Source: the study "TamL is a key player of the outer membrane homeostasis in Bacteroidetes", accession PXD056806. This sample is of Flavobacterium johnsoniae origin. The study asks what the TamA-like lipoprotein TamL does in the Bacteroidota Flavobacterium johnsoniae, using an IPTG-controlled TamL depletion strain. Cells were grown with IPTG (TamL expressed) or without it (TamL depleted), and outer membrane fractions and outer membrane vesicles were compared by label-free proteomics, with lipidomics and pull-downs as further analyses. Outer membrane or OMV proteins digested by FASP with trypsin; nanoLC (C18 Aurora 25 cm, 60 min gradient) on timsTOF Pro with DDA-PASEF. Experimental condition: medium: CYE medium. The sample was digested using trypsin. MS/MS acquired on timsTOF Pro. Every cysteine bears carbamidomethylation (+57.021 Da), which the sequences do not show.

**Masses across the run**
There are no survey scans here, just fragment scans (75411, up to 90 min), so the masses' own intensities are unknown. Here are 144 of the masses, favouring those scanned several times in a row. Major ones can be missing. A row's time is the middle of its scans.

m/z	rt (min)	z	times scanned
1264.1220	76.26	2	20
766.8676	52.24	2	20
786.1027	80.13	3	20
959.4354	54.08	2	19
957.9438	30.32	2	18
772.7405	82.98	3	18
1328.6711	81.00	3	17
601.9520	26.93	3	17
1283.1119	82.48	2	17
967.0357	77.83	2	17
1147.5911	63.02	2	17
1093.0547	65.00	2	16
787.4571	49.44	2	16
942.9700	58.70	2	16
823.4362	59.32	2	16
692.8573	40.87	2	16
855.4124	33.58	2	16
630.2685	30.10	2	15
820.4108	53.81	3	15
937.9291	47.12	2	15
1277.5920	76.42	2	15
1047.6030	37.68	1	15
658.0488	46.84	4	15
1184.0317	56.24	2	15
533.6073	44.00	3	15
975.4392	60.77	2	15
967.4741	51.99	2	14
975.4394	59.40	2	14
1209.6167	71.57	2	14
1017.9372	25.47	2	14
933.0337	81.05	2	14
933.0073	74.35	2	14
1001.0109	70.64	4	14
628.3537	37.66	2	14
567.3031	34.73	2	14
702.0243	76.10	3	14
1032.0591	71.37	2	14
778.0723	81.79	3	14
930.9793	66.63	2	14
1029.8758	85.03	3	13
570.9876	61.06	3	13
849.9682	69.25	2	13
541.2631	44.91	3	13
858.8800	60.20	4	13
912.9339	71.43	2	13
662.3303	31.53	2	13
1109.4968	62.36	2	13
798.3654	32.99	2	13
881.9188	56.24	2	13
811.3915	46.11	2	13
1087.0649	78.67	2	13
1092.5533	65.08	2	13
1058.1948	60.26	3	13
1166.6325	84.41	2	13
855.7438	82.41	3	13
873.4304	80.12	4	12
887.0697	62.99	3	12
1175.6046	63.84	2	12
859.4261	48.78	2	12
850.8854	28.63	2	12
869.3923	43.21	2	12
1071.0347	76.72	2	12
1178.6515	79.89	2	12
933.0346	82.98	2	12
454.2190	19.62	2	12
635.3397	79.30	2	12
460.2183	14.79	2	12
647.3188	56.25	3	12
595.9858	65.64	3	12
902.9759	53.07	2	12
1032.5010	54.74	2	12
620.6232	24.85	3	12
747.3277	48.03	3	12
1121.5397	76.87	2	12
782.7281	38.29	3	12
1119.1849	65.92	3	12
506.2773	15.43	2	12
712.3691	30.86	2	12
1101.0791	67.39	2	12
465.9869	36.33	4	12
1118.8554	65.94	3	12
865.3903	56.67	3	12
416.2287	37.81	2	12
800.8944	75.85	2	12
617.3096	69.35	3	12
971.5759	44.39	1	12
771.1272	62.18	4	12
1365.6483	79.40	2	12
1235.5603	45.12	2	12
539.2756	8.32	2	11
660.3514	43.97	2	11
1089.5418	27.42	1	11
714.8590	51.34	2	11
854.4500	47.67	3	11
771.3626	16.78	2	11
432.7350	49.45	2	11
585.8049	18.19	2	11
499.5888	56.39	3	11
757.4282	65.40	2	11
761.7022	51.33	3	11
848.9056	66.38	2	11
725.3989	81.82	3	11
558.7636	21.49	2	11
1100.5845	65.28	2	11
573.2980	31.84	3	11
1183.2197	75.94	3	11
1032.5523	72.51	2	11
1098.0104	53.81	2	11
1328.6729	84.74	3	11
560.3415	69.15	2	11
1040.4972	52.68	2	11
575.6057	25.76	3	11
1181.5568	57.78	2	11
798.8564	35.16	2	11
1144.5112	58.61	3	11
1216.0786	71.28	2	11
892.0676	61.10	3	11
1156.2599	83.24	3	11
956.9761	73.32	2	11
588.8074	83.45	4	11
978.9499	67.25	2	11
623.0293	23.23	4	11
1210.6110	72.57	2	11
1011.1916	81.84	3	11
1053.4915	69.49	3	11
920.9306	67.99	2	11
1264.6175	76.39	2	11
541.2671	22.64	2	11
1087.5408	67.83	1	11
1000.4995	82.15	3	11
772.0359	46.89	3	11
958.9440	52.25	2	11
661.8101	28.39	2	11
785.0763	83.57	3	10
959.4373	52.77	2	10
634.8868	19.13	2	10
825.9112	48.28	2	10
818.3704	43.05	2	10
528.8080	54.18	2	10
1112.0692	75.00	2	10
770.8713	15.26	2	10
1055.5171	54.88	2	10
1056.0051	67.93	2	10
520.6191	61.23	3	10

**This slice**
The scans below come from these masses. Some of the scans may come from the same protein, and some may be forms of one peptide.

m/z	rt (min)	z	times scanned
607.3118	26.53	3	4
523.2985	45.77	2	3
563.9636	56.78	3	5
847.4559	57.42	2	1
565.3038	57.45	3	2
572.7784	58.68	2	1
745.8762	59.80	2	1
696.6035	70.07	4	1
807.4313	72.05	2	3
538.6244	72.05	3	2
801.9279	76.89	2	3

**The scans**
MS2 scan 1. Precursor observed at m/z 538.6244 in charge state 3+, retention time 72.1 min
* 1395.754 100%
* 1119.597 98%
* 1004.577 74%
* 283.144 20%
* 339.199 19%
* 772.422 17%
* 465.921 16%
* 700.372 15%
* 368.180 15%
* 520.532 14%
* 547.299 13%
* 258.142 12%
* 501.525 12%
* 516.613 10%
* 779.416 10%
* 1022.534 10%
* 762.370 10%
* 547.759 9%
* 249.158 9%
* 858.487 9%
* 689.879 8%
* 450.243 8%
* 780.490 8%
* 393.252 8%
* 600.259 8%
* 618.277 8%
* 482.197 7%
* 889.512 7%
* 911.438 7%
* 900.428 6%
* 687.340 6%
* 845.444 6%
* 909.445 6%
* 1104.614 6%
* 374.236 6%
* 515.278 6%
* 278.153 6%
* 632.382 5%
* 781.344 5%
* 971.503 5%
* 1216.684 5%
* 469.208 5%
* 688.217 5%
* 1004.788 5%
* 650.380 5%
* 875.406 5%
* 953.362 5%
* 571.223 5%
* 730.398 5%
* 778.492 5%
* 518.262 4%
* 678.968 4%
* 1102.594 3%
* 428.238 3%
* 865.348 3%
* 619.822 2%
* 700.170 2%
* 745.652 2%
Top candidate: AFYLDPEKYLVQK
Confidence: confident
Source protein: Hypothetical lipoprotein (Fjoh_1066, A5FL25)
Interpreted peaks: y2-NH3 at 258.142; y3 at 374.236; y11^3 at 465.921; internal PEKY at 518.262; y5 at 650.380; y11-NH3^2 at 689.879; y6 at 778.492; y7-H2O at 889.512; y8 at 1004.577; y9-NH3 at 1102.594; y9 at 1119.597; y11 at 1395.754

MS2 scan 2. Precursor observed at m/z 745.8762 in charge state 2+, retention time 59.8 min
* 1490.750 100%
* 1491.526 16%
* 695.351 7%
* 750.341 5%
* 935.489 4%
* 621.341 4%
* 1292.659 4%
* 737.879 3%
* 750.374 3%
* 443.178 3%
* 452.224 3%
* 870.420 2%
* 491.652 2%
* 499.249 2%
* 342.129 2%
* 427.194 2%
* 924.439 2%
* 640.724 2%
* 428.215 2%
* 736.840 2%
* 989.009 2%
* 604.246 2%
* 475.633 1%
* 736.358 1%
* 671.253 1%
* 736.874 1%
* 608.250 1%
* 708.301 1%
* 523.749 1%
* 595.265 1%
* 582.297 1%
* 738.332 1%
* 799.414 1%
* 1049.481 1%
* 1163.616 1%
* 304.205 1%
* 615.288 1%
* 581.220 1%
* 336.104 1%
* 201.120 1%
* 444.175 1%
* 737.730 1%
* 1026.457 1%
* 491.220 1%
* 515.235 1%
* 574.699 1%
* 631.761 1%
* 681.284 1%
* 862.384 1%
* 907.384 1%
Top candidate: TPEDLGKELFEGR
Confidence: confident
Source protein: Cytochrome c (SAMN05444388_108134, A0A1M5RGK7)
Interpreted peaks: b8-NH3^2 at 427.194; b4 at 443.178; y4-NH3 at 491.220; y10^2 at 582.297; b6-H2O at 595.265; y5 at 621.341; y12^2 at 695.351; precursor-H2O^2 at 736.874; y6 at 750.374; b8 at 870.420; y8 at 935.489; y10 at 1163.616; y11 at 1292.659; precursor at 1490.750

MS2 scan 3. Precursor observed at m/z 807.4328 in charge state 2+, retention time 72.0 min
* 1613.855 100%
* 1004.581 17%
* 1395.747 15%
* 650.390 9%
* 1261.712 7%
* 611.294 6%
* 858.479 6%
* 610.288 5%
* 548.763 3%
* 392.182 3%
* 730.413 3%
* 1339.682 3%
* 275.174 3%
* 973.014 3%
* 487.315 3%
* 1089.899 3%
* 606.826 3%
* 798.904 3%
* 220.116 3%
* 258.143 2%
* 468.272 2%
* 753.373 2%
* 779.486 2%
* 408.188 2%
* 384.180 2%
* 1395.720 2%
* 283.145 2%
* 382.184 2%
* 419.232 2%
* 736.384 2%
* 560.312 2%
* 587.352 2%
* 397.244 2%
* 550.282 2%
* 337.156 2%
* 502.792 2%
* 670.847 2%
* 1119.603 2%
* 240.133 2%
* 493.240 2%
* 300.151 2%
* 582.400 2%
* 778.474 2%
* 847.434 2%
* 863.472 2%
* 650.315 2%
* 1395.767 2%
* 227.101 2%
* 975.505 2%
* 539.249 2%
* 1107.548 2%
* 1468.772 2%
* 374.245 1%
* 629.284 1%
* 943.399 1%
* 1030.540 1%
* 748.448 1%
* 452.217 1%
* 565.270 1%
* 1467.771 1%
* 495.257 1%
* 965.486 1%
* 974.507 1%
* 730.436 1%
Same neutral mass as scan 1, in a different charge state and at about the same time. The peaks in common include that scan's y3, y5, y6, y8, y9 and y11.
Top candidate: AFYLDPEKYLVQK
Confidence: confident
Source protein: Hypothetical lipoprotein (Fjoh_1066, A5FL25)
Interpreted peaks: y2-NH3 at 258.143; y2 at 275.174; y3 at 374.245; b3 at 382.184; internal YLD at 392.182; y4 at 487.315; b4 at 495.257; y8^2 at 502.792; internal FYLD at 539.249; y9^2 at 560.312; b5 at 610.288; y5 at 650.390; internal PEKYLV at 730.413; y6 at 778.474; precursor-NH3^2 at 798.904; y8 at 1004.581; y9 at 1119.603; b11 at 1339.682; y11 at 1395.747; b12 at 1467.771; b12 iso1 at 1468.772; precursor at 1613.855

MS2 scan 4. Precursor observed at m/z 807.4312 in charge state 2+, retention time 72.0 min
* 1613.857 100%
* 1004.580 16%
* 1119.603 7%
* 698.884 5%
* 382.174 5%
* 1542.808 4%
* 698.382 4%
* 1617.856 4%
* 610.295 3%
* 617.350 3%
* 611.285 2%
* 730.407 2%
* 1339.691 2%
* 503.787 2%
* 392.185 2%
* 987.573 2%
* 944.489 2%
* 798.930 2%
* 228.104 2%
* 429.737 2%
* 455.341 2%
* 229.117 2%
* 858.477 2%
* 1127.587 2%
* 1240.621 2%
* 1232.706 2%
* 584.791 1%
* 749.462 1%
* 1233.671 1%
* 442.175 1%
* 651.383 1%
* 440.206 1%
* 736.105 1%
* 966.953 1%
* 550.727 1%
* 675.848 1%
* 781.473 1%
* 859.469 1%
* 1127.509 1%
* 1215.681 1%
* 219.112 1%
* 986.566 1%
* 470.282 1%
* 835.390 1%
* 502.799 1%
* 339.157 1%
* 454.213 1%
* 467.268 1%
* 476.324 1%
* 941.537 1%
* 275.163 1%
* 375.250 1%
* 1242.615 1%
Same precursor as scan 3 and at about the same time. The peaks in common include that scan's b3, b5, b11, y8, y8^2 and y9.
Top candidate: AFYLDPEKYLVQK
Confidence: confident
Source protein: Hypothetical lipoprotein (Fjoh_1066, A5FL25)
Interpreted peaks: b2 at 219.112; b3 at 382.174; y8^2 at 502.799; b5 at 610.295; y11^2 at 698.382; y11^2 iso1 at 698.884; precursor-NH3^2 at 798.930; y8-H2O at 986.566; y8 at 1004.580; y9 at 1119.603; y10-NH3 at 1215.681; y10 at 1232.706; b10 at 1240.621; b11 at 1339.691; y12 at 1542.808; precursor at 1613.857

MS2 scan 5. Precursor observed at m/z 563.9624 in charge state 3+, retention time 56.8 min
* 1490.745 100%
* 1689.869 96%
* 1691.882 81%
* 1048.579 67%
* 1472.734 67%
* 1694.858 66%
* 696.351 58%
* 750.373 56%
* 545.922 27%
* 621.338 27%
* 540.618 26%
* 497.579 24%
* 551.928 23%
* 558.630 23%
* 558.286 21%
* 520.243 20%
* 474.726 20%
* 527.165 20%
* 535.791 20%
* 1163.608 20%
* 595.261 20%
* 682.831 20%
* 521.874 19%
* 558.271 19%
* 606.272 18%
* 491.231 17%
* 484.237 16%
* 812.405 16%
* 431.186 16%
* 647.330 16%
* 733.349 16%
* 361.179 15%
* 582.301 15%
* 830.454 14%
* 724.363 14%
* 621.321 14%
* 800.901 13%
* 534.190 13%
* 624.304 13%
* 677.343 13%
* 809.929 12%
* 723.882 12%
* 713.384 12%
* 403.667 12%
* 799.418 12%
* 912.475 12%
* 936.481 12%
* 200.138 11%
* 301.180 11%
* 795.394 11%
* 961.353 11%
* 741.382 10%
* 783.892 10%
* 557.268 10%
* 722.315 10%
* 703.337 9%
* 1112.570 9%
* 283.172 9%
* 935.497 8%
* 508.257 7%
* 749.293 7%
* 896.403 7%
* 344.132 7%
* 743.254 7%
Compared with scan 2, the neutral mass is about 199.13 Da heavier. The peaks in common include scan 2's y5, y6, y8, y10 and y10^2.
Top candidate: AKTPEDLGKELFEGR
Confidence: confident
Source protein: Cytochrome c (SAMN05444388_108134, A0A1M5RGK7)
Interpreted peaks: b2 at 200.138; b3-H2O at 283.172; y3 at 361.179; y4-NH3 at 491.231; y4 at 508.257; precursor-NH3^3 at 558.286; y10^2 at 582.301; y5 at 621.338; b6-H2O at 624.304; y6-NH3 at 733.349; y6 at 750.373; b8-NH3 at 795.394; y14^2 at 809.929; b8 at 812.405; y8 at 935.497; y9 at 1048.579; y10 at 1163.608; y13-H2O at 1472.734; y13 at 1490.745; precursor at 1689.869

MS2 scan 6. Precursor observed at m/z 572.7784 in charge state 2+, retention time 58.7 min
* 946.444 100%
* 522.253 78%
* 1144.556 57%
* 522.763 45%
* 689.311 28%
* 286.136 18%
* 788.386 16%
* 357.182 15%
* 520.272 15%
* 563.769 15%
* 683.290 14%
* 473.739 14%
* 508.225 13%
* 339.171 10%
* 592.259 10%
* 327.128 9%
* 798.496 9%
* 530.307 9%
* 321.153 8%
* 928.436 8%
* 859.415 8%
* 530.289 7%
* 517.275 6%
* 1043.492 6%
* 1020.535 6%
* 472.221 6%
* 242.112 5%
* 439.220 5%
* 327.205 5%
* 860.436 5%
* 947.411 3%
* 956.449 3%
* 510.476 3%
Top candidate: TPSAVSYYEK
Confidence: confident
Source protein: Hypothetical lipoprotein (Fjoh_1066, A5FL25)
Interpreted peaks: b3 at 286.136; b4-H2O at 339.171; b4 at 357.182; y3 at 439.220; y9^2 at 522.253; precursor-H2O^2 at 563.769; y5 at 689.311; y6 at 788.386; y7 at 859.415; y8-H2O at 928.436; y8 at 946.444; y9 at 1043.492

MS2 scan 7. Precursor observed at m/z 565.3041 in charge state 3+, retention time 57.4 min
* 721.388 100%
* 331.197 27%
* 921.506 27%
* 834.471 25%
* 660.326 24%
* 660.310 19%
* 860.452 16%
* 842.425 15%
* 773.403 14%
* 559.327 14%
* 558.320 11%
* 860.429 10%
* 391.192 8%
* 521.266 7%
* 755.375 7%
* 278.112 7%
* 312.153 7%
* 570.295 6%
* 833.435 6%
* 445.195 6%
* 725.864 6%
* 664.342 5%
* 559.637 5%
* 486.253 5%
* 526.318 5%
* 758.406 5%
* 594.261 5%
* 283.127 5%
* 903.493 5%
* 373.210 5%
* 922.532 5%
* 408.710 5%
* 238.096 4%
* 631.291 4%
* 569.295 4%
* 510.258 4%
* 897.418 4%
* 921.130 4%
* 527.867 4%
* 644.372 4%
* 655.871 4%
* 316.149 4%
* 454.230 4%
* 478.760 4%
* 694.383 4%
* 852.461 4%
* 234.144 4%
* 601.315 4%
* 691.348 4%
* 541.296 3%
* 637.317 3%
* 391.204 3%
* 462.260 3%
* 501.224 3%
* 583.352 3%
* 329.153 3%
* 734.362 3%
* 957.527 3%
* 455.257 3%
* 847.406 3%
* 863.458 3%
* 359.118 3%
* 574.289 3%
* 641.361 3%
Top candidate: SKEISDLSIYNLPSK
Confidence: confident
Source protein: Electron transport protein SCO1/SenC (Fjoh_2416, A5FH72)
Interpreted peaks: y2 at 234.144; internal YN at 278.112; internal ISD at 316.149; y3 at 331.197; internal EISD at 445.195; y5-NH3 at 541.296; y5 at 558.320; precursor-NH3^3 at 559.637; b6 at 660.326; y6 at 721.388; b7 at 773.403; y7 at 834.471; b8-H2O at 842.425; b8 at 860.429; y8-H2O at 903.493; y8 at 921.506

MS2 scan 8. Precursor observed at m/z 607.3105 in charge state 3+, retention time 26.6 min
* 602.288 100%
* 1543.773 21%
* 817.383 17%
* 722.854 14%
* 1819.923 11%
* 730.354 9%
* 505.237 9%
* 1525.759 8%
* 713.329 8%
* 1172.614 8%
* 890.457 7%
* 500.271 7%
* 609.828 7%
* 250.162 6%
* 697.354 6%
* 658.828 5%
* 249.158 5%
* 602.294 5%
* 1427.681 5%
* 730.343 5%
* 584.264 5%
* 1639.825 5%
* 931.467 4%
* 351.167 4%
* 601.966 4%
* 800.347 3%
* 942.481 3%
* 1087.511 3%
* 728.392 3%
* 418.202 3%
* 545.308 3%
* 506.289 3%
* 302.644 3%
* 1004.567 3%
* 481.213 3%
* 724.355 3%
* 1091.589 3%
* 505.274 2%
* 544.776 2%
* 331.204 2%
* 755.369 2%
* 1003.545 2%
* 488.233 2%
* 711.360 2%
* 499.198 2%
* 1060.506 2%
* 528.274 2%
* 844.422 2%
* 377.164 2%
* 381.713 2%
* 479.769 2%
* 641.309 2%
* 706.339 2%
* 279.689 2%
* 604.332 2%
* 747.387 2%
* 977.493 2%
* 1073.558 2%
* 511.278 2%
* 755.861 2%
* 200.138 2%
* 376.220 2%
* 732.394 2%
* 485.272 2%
Top candidate: YLVQKEEISQPSENR
Confidence: confident
Source protein: Hypothetical lipoprotein (Fjoh_1066, A5FL25)
Interpreted peaks: a2 at 249.158; b3 at 376.220; y3 at 418.202; internal VQKE at 485.272; internal KEEI at 500.271; y4 at 505.237; y5 at 602.288; b10^2 at 609.828; y11^2 at 658.828; y6-NH3 at 713.329; y12^2 at 722.854; y6 at 730.343; y7-NH3 at 800.347; y7 at 817.383; b7 at 890.457; b8 at 1003.545; b9-NH3 at 1073.558; y12-NH3 at 1427.681; y13-H2O at 1525.759; y13 at 1543.773; y14-NH3 at 1639.825; precursor at 1819.923

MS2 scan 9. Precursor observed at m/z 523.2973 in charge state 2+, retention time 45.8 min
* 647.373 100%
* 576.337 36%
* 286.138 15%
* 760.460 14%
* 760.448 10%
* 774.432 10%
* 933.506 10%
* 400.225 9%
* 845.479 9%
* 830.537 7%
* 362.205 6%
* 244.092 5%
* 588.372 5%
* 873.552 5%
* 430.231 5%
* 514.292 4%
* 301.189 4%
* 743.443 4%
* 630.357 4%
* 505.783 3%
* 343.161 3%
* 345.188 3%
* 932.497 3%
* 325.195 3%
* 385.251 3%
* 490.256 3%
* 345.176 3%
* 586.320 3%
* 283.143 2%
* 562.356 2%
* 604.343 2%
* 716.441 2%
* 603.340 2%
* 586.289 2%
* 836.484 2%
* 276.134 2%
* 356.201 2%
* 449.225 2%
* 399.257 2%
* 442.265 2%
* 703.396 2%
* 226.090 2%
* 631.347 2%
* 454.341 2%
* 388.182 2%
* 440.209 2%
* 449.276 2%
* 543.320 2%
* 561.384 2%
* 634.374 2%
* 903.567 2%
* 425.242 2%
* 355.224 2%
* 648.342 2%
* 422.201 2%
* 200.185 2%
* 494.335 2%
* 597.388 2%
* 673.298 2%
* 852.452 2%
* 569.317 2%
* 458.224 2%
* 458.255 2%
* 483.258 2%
Top candidate: ISAADLNTLK
Confidence: fairly confident
Source protein: Nitroreductase (SAMN05444388_102460, A0A1M5JBM0)
Interpreted peaks: a5 at 430.231; b5-H2O at 440.209; b5 at 458.224; y4-NH3 at 458.255; precursor-H2O^2 at 514.292; y5 at 588.372; y6 at 703.396; y7 at 774.432; y8 at 845.479; y9 at 932.497

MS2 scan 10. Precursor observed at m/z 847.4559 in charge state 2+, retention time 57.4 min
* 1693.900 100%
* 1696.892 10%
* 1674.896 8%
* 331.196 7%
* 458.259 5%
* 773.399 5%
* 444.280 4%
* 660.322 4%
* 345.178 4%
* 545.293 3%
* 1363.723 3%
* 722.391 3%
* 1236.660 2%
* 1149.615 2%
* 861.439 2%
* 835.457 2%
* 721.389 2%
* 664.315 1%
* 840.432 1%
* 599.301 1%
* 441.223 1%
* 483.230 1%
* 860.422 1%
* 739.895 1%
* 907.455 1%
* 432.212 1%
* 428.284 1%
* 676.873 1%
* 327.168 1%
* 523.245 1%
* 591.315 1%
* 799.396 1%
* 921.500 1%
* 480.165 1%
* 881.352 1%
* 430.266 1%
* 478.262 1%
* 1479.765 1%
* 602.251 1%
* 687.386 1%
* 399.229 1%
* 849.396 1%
Same neutral mass as scan 7, at another charge and at about the same time. The peaks in common include that scan's b6, b7, b8, y3, y6 and y8.
Top candidate: SKEISDLSIYNLPSK
Confidence: confident
Source protein: Electron transport protein SCO1/SenC (Fjoh_2416, A5FH72)
Interpreted peaks: b3-H2O at 327.168; y3 at 331.196; b3 at 345.178; a4 at 430.266; y4 at 444.280; b4 at 458.259; b9-H2O^2 at 478.262; b5 at 545.293; b6 at 660.322; y6 at 721.389; y13^2 at 739.895; b7 at 773.399; b8 at 860.422; y8 at 921.500; y10 at 1149.615; y11 at 1236.660; b12 at 1363.723; precursor at 1693.900

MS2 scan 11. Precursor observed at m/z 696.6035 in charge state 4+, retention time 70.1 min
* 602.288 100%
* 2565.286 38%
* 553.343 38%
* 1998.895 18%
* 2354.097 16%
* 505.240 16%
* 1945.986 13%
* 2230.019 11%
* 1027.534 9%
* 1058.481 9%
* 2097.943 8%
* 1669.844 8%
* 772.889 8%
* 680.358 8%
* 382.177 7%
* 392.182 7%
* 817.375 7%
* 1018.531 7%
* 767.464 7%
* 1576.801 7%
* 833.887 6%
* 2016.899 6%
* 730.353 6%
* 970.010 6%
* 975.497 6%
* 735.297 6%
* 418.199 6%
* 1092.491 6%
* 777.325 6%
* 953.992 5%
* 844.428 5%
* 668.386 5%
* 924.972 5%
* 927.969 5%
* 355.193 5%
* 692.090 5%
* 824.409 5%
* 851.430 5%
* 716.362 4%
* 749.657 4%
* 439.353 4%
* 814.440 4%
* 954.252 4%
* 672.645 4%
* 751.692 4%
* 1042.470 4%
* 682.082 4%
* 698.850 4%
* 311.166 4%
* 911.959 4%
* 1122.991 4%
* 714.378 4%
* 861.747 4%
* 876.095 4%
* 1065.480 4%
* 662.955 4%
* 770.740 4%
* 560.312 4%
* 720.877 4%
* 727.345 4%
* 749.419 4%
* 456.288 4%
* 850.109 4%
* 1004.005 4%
Against scan 8, the neutral mass is about 963.48 Da heavier. Shared peaks include that scan's y3, y4, y5, y6 and y7.
Top candidate: AFYLDPEKYLVQKEEISQPSENR
Confidence: fairly confident
Source protein: Hypothetical lipoprotein (Fjoh_1066, A5FL25)
Interpreted peaks: b3 at 382.177; internal YLD at 392.182; y3 at 418.199; y4 at 505.240; y5 at 602.288; precursor-H2O^4 at 692.090; y6 at 730.353; y7 at 817.375; b16-NH3^2 at 975.497; b17-H2O^2 at 1018.531; b17^2 at 1027.534; y9-NH3 at 1042.470; y21 at 2565.286

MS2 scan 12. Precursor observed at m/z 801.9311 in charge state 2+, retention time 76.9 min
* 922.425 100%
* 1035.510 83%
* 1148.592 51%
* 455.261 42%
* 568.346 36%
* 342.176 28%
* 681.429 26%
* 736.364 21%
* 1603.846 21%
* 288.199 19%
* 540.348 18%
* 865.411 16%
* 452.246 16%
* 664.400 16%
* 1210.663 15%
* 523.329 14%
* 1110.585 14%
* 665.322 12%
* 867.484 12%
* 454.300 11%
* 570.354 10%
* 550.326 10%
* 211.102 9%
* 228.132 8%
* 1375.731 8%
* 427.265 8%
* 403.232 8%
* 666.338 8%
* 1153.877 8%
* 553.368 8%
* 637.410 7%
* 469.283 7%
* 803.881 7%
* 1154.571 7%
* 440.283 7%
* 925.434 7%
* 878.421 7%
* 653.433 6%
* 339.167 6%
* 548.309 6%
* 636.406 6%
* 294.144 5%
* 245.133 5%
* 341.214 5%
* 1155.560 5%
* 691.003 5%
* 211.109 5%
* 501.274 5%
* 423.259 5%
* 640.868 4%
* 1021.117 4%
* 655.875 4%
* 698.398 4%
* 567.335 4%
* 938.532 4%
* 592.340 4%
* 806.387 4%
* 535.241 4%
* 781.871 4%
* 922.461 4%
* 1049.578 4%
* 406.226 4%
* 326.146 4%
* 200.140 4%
Top candidate: VQNLLIGEAFDDLR
Confidence: confident
Source protein: Hypothetical lipoprotein (Fjoh_1066, A5FL25)
Interpreted peaks: a2 at 200.140; b2-NH3 at 211.109; b2 at 228.132; y2 at 288.199; b3 at 342.176; y3 at 403.232; a4 at 427.265; internal NLLI at 454.300; b4 at 455.261; a5 at 540.348; b5-H2O at 550.326; b5 at 568.346; a6 at 653.433; b6-NH3 at 664.400; y5 at 665.322; b6 at 681.429; y6 at 736.364; y7 at 865.411; b8 at 867.484; y8 at 922.425; b9 at 938.532; y9 at 1035.510; y10 at 1148.592; y12 at 1375.731

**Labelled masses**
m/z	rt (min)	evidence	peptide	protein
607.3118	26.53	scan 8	YLVQKEEISQPSENR	Hypothetical lipoprotein (A5FL25)
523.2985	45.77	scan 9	ISAADLNTLK	Nitroreductase (A0A1M5JBM0)
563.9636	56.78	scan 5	AKTPEDLGKELFEGR	Cytochrome c (A0A1M5RGK7)
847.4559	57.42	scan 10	SKEISDLSIYNLPSK	Electron transport protein SCO1/SenC (A5FH72)
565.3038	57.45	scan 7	SKEISDLSIYNLPSK	Electron transport protein SCO1/SenC (A5FH72)
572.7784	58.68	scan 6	TPSAVSYYEK	Hypothetical lipoprotein (A5FL25)
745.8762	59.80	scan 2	TPEDLGKELFEGR	Cytochrome c (A0A1M5RGK7)
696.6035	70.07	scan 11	AFYLDPEKYLVQKEEISQPSENR	Hypothetical lipoprotein (A5FL25)
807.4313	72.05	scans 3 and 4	AFYLDPEKYLVQK	Hypothetical lipoprotein (A5FL25)
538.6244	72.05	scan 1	AFYLDPEKYLVQK	Hypothetical lipoprotein (A5FL25)
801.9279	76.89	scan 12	VQNLLIGEAFDDLR	Hypothetical lipoprotein (A5FL25)

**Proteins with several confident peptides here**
- Scans 1, 3, 4, 6, 8, 11 and 12: 5 peptides of Hypothetical lipoprotein (Fjoh_1066, A5FL25). These scans cover residues 100-109, 135-148 and 174-196 of its 259 residues.
- Scans 2 and 5: 2 peptides of Cytochrome c (SAMN05444388_108134, A0A1M5RGK7). These scans cover residues 39-53 of its 132 residues.